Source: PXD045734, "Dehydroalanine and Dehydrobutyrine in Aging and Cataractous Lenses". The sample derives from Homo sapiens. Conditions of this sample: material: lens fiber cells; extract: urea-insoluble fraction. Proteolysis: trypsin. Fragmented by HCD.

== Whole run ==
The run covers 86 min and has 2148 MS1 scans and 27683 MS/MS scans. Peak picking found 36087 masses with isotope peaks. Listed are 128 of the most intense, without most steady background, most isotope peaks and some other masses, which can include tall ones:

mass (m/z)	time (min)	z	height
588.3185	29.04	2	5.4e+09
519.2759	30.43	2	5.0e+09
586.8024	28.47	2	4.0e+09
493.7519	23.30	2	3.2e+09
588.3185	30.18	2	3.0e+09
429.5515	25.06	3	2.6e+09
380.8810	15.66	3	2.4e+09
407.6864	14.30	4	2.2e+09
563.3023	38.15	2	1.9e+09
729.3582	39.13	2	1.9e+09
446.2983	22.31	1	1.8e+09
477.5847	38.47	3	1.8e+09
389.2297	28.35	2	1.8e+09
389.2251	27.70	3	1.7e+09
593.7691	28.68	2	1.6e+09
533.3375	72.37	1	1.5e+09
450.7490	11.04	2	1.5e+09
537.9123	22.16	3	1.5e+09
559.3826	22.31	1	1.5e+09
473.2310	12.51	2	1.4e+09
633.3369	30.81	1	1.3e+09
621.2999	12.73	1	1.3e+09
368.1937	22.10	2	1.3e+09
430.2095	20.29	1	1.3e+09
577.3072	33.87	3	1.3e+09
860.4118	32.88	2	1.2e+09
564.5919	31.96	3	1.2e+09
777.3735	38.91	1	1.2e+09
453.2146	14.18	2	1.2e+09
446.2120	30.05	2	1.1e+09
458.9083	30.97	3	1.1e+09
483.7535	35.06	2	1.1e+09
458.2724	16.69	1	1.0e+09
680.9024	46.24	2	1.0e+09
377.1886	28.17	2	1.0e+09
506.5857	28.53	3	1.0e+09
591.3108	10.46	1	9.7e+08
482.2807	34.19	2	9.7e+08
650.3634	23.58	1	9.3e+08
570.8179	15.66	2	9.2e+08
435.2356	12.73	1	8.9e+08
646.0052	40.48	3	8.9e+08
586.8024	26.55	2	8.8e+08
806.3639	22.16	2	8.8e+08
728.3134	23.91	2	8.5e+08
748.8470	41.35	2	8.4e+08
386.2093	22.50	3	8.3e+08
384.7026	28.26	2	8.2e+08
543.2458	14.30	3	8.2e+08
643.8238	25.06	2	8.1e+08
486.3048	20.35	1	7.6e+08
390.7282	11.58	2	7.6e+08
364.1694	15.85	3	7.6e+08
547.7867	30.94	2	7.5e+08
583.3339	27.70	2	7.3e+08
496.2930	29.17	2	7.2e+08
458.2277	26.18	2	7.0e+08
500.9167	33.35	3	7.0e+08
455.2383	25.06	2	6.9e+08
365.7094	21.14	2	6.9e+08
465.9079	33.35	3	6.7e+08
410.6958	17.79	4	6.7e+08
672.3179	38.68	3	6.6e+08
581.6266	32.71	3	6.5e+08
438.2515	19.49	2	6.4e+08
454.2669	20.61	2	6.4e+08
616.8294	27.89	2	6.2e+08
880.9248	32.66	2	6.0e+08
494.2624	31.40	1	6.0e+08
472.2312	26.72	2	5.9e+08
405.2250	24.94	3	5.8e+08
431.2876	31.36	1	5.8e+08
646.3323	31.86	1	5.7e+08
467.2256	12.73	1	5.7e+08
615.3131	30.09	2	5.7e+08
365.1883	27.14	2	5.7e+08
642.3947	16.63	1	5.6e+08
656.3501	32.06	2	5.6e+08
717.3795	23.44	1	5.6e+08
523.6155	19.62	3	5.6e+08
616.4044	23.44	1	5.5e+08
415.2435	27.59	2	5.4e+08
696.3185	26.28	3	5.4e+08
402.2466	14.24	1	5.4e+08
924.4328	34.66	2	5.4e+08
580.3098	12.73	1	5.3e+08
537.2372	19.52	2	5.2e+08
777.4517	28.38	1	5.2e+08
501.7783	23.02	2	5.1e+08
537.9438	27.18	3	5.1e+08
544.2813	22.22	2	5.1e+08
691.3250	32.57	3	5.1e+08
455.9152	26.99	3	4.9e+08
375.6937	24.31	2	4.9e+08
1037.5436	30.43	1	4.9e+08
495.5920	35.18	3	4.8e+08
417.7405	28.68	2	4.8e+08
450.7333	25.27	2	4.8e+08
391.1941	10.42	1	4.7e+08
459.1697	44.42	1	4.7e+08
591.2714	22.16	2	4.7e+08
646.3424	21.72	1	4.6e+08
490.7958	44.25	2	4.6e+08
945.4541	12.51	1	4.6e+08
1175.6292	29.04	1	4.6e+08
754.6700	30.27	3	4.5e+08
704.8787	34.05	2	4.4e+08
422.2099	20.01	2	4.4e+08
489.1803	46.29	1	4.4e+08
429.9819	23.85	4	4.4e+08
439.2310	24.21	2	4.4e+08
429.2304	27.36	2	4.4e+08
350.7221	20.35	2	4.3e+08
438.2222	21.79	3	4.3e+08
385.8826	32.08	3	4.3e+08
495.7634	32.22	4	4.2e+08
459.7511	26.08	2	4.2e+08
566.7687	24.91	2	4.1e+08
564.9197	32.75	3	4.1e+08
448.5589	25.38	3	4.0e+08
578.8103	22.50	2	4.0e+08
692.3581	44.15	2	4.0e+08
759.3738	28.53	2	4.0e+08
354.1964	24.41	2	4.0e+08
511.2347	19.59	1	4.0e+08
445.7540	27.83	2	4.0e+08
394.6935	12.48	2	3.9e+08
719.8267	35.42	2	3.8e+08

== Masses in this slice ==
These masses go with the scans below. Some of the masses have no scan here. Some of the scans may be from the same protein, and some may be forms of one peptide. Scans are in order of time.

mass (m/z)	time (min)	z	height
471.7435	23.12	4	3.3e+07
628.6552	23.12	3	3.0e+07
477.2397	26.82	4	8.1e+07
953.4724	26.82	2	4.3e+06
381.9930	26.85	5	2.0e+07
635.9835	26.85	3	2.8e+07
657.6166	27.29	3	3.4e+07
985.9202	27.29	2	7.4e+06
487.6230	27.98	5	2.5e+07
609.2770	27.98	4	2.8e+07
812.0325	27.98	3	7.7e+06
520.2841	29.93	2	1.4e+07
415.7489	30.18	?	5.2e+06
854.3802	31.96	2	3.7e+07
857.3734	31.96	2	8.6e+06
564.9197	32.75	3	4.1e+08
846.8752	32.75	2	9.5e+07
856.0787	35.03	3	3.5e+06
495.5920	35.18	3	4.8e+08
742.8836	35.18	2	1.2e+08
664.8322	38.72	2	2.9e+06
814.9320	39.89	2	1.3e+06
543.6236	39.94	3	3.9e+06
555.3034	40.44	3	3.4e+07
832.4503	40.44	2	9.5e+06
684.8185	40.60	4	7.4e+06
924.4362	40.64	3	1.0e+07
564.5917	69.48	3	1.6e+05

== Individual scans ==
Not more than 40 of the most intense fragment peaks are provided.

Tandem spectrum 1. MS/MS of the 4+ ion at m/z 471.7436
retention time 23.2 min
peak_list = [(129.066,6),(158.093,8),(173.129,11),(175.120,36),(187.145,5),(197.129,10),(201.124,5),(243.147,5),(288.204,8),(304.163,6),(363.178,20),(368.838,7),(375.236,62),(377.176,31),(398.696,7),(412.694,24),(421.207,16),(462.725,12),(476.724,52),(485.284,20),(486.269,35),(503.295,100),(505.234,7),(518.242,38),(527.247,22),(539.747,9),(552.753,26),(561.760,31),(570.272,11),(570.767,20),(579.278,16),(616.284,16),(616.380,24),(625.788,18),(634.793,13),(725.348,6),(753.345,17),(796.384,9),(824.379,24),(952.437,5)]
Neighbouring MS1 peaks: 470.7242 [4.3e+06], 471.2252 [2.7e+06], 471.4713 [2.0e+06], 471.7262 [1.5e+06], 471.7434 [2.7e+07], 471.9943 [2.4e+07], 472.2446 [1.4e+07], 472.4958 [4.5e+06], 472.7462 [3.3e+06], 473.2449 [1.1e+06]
Suggested sequence: REWGSHAQTSQIQSIR, very strong
Peaks accounted for: 175.12: y1 +R; 288.20: y2 +I; 375.24: y3 +S; 503.30: y4 +Q; 616.38: y5 +I; 616.28: b5; 753.35: b6 +H; 377.18: b6++; 824.38: b7 +A; 412.69: b7++; 952.44: b8 +Q; 476.72: b8++; 527.25: b9++ +T; 570.77: b10++ +S; 634.79: b11++ +Q; 158.09: y1-NH3; 485.28: y4-H2O; 486.27: y4-NH3; 243.15: y4-H2O++; 518.24: b9-H2O++; 561.76: b10-H2O++; 625.79: b11-H2O++; 725.35: a6; 796.38: a7; 173.13: int SI-CO; 201.12: int SI

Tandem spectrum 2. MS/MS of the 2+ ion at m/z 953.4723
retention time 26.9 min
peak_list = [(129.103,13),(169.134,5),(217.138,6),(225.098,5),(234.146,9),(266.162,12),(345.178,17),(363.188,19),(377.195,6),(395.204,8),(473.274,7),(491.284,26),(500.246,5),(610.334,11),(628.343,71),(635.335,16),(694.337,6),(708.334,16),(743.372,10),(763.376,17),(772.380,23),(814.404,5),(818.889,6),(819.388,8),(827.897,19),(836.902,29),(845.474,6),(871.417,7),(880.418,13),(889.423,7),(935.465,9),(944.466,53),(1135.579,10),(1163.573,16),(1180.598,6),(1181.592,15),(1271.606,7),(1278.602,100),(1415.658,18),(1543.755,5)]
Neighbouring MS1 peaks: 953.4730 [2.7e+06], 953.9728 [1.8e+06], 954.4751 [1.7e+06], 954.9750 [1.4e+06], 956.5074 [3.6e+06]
Suggested sequence: LMSFRPIC(cam)SAN(deam)HKESK, very strong
Peaks accounted for: 234.15: y2 +SK; 363.19: y3 +E; 491.28: y4 +K; 628.34: y5 +H; 743.37: y6 +N(deam); 814.40: y7 +A; 1271.61: y11; 635.34: b5; 845.47: b7 +PI; 1163.57: b10 +C(cam)SA; 1278.60: b11 +N(deam); 1415.66: b12 +H; 708.33: b12++; 1543.76: b13 +K; 772.38: b13++; 836.90: b14++ +E; 880.42: b15++ +S; 129.10: y1-H2O; 345.18: y3-H2O; 473.27: y4-H2O; 610.33: y5-H2O; 763.38: b13-H2O++; 827.90: b14-H2O++; 871.42: b15-H2O++; 217.14: a2; 1135.58: a10; 944.47: precursor-H2O++; 266.16: int HK; 377.20: int HKE-H2O; 395.20: int HKE

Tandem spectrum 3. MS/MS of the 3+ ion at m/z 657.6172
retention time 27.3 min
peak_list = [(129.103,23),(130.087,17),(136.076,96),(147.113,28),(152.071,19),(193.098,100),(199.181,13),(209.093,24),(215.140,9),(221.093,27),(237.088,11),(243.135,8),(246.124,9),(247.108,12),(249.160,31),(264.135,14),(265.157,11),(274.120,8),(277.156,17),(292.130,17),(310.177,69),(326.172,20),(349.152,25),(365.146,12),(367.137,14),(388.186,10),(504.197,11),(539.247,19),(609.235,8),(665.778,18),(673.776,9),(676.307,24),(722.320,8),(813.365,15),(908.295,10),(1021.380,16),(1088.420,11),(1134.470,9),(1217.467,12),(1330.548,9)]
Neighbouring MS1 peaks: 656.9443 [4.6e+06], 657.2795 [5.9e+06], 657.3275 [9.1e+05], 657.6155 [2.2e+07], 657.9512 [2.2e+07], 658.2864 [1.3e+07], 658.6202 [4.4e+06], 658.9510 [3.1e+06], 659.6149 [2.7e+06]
Suggested sequence: not identified

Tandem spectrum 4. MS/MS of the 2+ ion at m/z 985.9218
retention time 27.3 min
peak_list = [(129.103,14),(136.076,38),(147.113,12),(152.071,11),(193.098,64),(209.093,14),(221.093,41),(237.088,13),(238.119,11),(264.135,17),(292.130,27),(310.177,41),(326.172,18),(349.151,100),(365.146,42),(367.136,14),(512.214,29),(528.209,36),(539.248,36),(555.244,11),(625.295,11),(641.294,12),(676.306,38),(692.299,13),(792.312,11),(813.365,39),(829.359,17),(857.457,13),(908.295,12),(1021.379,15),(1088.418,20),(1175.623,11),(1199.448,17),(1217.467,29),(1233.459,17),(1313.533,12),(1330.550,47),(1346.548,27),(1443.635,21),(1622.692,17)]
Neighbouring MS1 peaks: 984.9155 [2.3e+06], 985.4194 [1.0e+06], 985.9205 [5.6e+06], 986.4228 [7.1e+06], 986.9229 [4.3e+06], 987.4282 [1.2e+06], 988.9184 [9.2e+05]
Suggested sequence: unidentified

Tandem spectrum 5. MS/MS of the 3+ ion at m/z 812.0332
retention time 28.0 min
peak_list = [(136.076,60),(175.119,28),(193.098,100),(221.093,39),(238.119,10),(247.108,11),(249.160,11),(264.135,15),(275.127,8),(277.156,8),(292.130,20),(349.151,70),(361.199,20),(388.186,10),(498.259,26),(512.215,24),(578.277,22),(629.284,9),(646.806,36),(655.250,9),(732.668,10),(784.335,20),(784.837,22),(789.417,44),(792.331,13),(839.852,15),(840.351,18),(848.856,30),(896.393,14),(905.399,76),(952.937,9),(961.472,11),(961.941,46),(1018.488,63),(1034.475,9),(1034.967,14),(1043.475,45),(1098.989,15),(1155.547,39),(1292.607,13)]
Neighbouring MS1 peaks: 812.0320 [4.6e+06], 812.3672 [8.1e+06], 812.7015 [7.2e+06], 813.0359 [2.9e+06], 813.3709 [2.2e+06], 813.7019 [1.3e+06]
Suggested sequence: GYQYILEC(cam)DHHGGDYKHWR, very strong
Peaks accounted for: 175.12: y1 +R; 361.20: y2 +W; 498.26: y3 +H; 789.42: y5 +YK; 961.47: y7 +GD; 1018.49: y8 +G; 1155.55: y9 +H; 578.28: y9++; 1292.61: y10 +H; 646.81: y10++; 784.34: y12++ +C(cam)D; 848.86: y13++ +E; 905.40: y14++ +L; 961.94: y15++ +I; 1043.48: y16++ +Y; 221.09: b2 +GY; 349.15: b3 +Q; 512.22: b4 +Y; 839.85: y13-H2O++; 840.35: y13-NH3++; 896.39: y14-H2O++; 952.94: y15-H2O++; 1034.48: y16-H2O++; 1034.97: y16-NH3++; 1098.99: y17-NH3++; 193.10: a2; 249.16: int YI-CO; 264.14: int YQ-CO; 275.13: int HH; 277.16: int YI; 292.13: int YQ; 136.08: imm Y; 784.84: y12++ isotope

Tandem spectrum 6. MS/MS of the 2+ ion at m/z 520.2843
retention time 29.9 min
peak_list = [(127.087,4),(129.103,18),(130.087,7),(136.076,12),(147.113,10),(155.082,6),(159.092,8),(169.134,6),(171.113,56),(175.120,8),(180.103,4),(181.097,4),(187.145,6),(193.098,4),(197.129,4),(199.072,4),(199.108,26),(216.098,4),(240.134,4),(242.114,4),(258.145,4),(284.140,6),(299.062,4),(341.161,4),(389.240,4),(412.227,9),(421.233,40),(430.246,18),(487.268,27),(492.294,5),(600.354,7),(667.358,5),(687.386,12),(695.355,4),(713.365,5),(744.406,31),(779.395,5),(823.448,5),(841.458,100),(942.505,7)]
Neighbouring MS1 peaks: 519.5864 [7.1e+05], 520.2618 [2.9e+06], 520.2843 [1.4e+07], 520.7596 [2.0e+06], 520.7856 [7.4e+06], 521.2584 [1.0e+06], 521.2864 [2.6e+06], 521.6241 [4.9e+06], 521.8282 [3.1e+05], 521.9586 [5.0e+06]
Suggested sequence: PTPGSLGPWK, very strong
Peaks accounted for: 147.11: y1 +K; 430.25: y3 +PW; 487.27: y4 +G; 600.35: y5 +L; 687.39: y6 +S; 744.41: y7 +G; 841.46: y8 +P; 421.23: y8++; 942.51: y9 +T; 199.11: b2 +PT; 129.10: y1-H2O; 130.09: y1-NH3; 823.45: y8-H2O; 412.23: y8-H2O++; 181.10: b2-H2O; 171.11: a2; 127.09: int PG-CO; 155.08: int PG; 240.13: int GSL-H2O; 242.11: int PGS; 258.15: int GSL; 284.14: int PW; 341.16: int GPW; 159.09: imm W

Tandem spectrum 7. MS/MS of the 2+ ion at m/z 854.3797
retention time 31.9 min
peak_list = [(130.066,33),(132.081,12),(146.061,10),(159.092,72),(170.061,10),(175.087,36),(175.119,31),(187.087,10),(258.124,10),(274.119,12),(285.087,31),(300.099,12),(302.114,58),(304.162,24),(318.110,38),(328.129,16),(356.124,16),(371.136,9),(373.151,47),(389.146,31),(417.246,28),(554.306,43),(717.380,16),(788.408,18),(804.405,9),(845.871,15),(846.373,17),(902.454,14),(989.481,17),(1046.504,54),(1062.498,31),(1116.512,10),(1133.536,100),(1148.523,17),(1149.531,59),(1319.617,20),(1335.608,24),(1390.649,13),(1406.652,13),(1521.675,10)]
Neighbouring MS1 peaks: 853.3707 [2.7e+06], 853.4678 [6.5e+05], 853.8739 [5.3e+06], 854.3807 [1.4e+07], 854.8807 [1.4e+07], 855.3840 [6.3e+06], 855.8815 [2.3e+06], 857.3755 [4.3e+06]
Suggested sequence: no confident match

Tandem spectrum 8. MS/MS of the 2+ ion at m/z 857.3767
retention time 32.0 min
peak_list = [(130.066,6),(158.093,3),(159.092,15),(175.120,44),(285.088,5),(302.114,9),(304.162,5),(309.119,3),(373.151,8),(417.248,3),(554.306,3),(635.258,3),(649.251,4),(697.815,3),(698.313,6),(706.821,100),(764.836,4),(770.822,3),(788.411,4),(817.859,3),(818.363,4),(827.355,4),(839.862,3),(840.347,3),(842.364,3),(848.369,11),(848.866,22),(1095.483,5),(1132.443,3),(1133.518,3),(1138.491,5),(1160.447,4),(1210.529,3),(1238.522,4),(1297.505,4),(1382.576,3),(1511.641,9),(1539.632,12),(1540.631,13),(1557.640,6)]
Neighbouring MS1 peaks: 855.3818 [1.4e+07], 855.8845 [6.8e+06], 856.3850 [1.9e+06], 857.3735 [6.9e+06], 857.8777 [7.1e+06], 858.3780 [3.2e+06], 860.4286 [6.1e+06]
Suggested sequence: no peptide assigned

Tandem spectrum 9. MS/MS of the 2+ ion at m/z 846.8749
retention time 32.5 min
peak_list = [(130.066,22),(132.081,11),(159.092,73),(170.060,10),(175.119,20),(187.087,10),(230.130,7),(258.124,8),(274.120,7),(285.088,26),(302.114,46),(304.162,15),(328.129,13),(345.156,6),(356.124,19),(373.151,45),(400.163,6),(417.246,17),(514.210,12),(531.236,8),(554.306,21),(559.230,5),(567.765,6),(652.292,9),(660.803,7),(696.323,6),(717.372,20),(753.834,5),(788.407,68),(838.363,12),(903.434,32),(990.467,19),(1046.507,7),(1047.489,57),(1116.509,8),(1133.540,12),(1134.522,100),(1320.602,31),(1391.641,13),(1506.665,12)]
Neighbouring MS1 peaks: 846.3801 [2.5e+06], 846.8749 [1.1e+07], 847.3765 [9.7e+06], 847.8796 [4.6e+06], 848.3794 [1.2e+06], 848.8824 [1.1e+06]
Suggested sequence: WDAWSGSN(deam)AYHIER, very strong
Peaks accounted for: 175.12: y1 +R; 304.16: y2 +E; 417.25: y3 +I; 554.31: y4 +H; 717.37: y5 +Y; 788.41: y6 +A; 903.43: y7 +N(deam); 990.47: y8 +S; 1047.49: y9 +G; 1134.52: y10 +S; 567.77: y10++; 1320.60: y11 +W; 660.80: y11++; 1391.64: y12 +A; 696.32: y12++; 1506.67: y13 +D; 753.83: y13++; 302.11: b2 +WD; 373.15: b3 +A; 559.23: b4 +W; 1116.51: y10-H2O; 652.29: y11-NH3++; 274.12: a2; 345.16: a3; 531.24: a4; 838.36: precursor-NH3++; 230.13: int AW-CO; 258.12: int AW; 159.09: imm W

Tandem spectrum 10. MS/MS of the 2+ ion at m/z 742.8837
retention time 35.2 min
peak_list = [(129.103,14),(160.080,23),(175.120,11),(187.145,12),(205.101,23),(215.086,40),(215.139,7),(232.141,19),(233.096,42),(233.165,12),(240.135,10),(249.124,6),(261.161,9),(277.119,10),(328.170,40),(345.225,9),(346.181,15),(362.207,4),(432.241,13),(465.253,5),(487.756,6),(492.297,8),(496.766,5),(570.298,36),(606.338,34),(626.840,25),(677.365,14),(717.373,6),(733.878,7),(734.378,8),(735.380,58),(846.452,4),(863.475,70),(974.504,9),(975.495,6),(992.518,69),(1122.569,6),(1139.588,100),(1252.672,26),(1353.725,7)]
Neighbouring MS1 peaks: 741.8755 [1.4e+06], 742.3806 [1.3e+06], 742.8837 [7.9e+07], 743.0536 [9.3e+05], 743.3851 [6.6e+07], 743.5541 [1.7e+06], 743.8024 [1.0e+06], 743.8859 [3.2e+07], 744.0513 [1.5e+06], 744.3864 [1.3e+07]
Suggested sequence: MTIFEKENFIGR, very strong
Peaks accounted for: 175.12: y1 +R; 232.14: y2 +G; 345.23: y3 +I; 492.30: y4 +F; 606.34: y5 +N; 735.38: y6 +E; 863.48: y7 +K; 432.24: y7++; 992.52: y8 +E; 496.77: y8++; 1139.59: y9 +F; 570.30: y9++; 1252.67: y10 +I; 626.84: y10++; 1353.73: y11 +T; 677.37: y11++; 233.10: b2 +MT; 346.18: b3 +I; 717.37: y6-H2O; 846.45: y7-NH3; 974.50: y8-H2O; 975.50: y8-NH3; 487.76: y8-H2O++; 1122.57: y9-NH3; 215.09: b2-H2O; 328.17: b3-H2O; 205.10: a2; 733.88: precursor-H2O++; 734.38: precursor-NH3++; 187.15: int TI-CO; 215.14: int TI; 233.17: int IF-CO; 249.12: int FE-CO; 261.16: int IF; 277.12: int FE; 362.21: int TIF

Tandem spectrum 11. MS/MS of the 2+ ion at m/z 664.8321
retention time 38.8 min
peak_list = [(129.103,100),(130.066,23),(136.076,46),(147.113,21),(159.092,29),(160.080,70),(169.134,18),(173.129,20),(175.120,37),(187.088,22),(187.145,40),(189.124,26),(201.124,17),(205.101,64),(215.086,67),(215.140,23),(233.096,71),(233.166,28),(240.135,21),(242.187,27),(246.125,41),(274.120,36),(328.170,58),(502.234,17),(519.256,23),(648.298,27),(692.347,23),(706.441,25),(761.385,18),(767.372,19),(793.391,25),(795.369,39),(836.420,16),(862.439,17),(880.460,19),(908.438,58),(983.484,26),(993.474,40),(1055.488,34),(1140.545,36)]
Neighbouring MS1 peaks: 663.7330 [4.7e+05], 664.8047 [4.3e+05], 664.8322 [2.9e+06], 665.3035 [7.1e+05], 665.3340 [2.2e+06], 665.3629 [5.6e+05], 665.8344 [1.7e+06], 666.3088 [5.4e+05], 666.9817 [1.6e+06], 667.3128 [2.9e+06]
Compared with scan 10, this peptide measures about 156.10 Da lighter. Shared peaks include scan 10's b2. Shifted by that mass: that scan's y3 to 189.12 (y2 here), y8 to 836.42 (y7 here), y9 to 983.48 (y8 here).
Suggested sequence: MTIFEKENFIG, very strong
Peaks accounted for: 189.12: y2 +IG; 836.42: y7; 983.48: y8 +F; 233.10: b2 +MT; 993.47: b8; 1140.55: b9 +F; 215.09: b2-H2O; 328.17: b3-H2O; 205.10: a2; 519.26: int KENF

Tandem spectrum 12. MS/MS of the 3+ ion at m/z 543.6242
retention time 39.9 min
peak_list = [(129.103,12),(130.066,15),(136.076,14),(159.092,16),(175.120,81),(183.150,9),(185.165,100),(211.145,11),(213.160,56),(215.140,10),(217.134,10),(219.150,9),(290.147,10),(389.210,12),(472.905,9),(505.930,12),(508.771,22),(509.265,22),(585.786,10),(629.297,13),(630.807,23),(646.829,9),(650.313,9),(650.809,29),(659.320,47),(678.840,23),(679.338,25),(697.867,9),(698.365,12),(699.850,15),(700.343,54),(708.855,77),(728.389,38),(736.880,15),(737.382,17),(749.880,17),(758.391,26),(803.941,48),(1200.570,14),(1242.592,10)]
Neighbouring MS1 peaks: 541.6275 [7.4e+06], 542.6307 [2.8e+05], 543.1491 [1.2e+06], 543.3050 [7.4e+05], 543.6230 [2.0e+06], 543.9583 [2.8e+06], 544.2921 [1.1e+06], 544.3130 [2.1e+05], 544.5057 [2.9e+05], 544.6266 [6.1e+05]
Suggested sequence: LVVFELENFQGRR, carrying a sodium ion in place of a proton (+21.982 Da) at an undetermined site, strong
Peaks accounted for: 175.12: y1 +R; 389.21: y6++; 585.79: y9++ +ELE(na); 659.32: y10++ +F; 708.86: y11++ +V; 472.91: y11+++; 758.39: y12++ +V; 505.93: y12+++; 213.16: b2 +LV; 650.31: y10-H2O++; 650.81: y10-NH3++; 699.85: y11-H2O++; 700.34: y11-NH3++; 749.88: y12-NH3++; 185.17: a2

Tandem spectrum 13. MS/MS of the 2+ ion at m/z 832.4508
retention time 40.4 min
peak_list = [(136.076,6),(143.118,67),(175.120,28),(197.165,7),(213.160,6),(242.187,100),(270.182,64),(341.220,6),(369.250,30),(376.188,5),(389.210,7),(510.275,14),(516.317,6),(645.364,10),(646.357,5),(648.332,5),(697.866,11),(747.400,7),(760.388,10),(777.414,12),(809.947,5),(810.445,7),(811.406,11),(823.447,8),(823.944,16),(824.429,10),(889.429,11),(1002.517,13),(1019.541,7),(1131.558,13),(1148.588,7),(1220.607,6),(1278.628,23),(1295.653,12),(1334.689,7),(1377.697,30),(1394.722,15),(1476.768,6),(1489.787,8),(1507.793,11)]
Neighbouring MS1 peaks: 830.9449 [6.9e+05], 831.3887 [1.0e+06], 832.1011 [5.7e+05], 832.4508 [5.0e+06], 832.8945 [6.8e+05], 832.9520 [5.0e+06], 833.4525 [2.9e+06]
Suggested sequence: (cam)-LVVFELENFQGRR, strong
Peaks accounted for: 175.12: y1 +R; 777.41: y6; 389.21: y6++; 1019.54: y8 +LE; 510.28: y8++; 1295.65: y10 +FE; 648.33: y10++; 1394.72: y11 +V; 697.87: y11++; 747.40: y12++ +V; 270.18: b2 +(cam)-LV; 369.25: b3 +V; 516.32: b4 +F; 645.36: b5 +E; 1489.79: b12; 760.39: y6-NH3; 889.43: y7-NH3; 1002.52: y8-NH3; 1278.63: y10-NH3; 1377.70: y11-NH3; 1476.77: y12-NH3; 143.12: a1; 242.19: a2; 823.45: precursor-H2O++; 823.94: precursor-NH3++; 376.19: int VFE

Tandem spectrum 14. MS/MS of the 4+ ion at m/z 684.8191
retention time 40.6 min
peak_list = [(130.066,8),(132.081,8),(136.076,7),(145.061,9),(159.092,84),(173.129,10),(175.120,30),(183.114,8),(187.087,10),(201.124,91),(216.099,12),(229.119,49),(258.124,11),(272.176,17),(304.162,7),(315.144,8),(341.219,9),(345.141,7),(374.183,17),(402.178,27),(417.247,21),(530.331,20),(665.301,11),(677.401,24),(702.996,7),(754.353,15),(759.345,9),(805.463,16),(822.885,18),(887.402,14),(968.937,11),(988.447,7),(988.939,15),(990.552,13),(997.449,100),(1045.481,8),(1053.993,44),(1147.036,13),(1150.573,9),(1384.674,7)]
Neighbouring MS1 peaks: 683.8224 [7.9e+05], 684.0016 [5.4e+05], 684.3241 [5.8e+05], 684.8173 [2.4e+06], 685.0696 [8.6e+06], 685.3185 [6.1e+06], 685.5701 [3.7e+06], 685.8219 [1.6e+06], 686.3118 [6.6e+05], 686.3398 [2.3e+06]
Suggested sequence: no reliable match

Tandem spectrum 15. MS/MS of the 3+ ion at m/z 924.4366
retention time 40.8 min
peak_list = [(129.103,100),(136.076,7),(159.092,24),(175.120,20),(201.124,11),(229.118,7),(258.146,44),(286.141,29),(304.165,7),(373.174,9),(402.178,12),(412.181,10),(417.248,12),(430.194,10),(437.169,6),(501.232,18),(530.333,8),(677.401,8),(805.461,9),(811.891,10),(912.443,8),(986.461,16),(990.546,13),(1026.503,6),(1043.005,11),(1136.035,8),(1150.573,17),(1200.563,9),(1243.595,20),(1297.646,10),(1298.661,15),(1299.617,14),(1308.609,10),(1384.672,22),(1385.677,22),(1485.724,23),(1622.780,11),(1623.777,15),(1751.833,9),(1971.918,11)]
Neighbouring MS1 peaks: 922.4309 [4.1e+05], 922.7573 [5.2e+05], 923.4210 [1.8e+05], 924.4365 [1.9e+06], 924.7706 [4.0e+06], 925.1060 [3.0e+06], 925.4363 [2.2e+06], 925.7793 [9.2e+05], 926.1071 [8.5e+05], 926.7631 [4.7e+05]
Suggested sequence: (cam)-VESGAWIGYEHTSFC(cam)GQQFILER, moderate; or VE(cam)SGAWIGYEHTSFC(cam)GQQFILER, very weak
The site of the modification is ambiguous.
Peaks accounted for (best match): 175.12: y1 +R; 304.17: y2 +E; 417.25: y3 +L; 530.33: y4 +I; 677.40: y5 +F; 805.46: y6 +Q; 990.55: y8 +GQ; 1150.57: y9 +C(cam); 1297.65: y10 +F; 1384.67: y11 +S; 1485.72: y12 +T; 1622.78: y13 +H; 811.89: y13++; 1751.83: y14 +E; 1971.92: y16 +GY; 986.46: y16++; 1043.01: y17++ +I; 1136.04: y18++ +W; 1243.60: y21++ +SGA; 286.14: b2 +(cam)-VE; 373.17: b3 +S; 430.19: b4 +G; 501.23: b5 +A; 412.18: b4-H2O; 129.10: a1; 258.15: a2; 402.18: int SGAW; 136.08: imm Y; 159.09: imm W; 1298.66: y10 isotope; 1385.68: y11 isotope; 1623.78: y13 isotope

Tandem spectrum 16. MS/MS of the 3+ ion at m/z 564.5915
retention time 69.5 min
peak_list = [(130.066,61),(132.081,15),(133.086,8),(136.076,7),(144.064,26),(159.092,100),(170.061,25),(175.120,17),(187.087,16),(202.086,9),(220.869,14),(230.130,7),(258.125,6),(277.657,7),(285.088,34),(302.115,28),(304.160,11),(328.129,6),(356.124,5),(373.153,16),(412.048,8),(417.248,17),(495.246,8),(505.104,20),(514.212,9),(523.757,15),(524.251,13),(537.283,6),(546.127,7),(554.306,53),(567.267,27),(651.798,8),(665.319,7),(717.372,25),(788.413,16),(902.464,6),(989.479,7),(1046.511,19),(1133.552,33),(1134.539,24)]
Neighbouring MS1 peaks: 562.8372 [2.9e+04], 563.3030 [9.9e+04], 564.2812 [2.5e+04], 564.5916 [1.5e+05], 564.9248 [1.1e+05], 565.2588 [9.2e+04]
Relative to scan 9, the neutral mass is about 0.98 Da lighter. Shared peaks include scan 9's b2, b3, y1, y2, y3, y4, y5 and y6. Shifted by that mass, divided by the ion's charge: that scan's y8 to 989.48, y9 to 1046.51, y10++ to 567.27.
Suggested sequence: WDAWSGSNAYHIER, very strong
Peaks accounted for: 175.12: y1 +R; 304.16: y2 +E; 417.25: y3 +I; 554.31: y4 +H; 277.66: y4++; 717.37: y5 +Y; 788.41: y6 +A; 989.48: y8 +SN; 495.25: y8++; 1046.51: y9 +G; 523.76: y9++; 567.27: y10++ +S; 302.12: b2 +WD; 373.15: b3 +A; 537.28: y4-NH3; 651.80: y11-NH3++; 230.13: int AW-CO; 258.13: int AW; 136.08: imm Y; 159.09: imm W

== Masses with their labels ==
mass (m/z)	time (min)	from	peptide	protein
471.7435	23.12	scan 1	REWGSHAQTSQIQSIR	CRYBA1
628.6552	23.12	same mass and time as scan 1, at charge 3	REWGSHAQTSQIQSIR	CRYBA1
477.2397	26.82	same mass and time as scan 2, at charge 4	LMSFRPIC(cam)SAN(deam)HKESK	CRYBA1
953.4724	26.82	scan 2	LMSFRPIC(cam)SAN(deam)HKESK	CRYBA1
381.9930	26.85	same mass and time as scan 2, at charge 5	LMSFRPIC(cam)SAN(deam)HKESK	CRYBA1
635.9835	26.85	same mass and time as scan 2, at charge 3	LMSFRPIC(cam)SAN(deam)HKESK	CRYBA1
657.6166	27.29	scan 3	not assigned	-
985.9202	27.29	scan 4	not assigned	-
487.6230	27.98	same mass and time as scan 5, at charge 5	GYQYILEC(cam)DHHGGDYKHWR	CRYBA1
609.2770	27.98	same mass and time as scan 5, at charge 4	GYQYILEC(cam)DHHGGDYKHWR	CRYBA1
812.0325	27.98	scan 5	GYQYILEC(cam)DHHGGDYKHWR	CRYBA1
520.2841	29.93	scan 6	PTPGSLGPWK	CRYBA1
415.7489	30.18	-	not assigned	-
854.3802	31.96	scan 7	not assigned	-
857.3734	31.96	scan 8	not assigned	-
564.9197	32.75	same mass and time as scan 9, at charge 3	WDAWSGSN(deam)AYHIER	CRYBA1
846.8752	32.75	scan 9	WDAWSGSN(deam)AYHIER	CRYBA1
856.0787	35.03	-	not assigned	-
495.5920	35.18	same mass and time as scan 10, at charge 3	MTIFEKENFIGR	CRYBA1
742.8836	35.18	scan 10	MTIFEKENFIGR	CRYBA1
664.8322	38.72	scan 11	MTIFEKENFIG	CRYBA1
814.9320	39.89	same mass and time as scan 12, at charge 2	LVVFELENFQGRR plus a sodium ion in place of a proton (+21.982 Da), site not determined	CRYBB1
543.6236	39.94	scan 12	LVVFELENFQGRR with a sodium ion in place of a proton (+21.982 Da) (unlocalised)	CRYBB1
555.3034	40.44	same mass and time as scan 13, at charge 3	(cam)-LVVFELENFQGRR	CRYBB1
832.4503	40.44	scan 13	(cam)-LVVFELENFQGRR	CRYBB1
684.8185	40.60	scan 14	not assigned	-
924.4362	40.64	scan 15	(cam)-VESGAWIGYEHTSFC(cam)GQQFILER (uncertain)	CRYBA1, if the peptide is right
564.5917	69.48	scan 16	WDAWSGSNAYHIER	CRYBA1

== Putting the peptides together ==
- Scans 1, 2, 5, 6, 9, 10, 11 and 16: 7 peptides of Beta-crystallin A3 (CRYBA1, P05813). These scans cover residues 23-32, 96-137 and 178-211 of its 215 residues. Scan 15 may belong here too.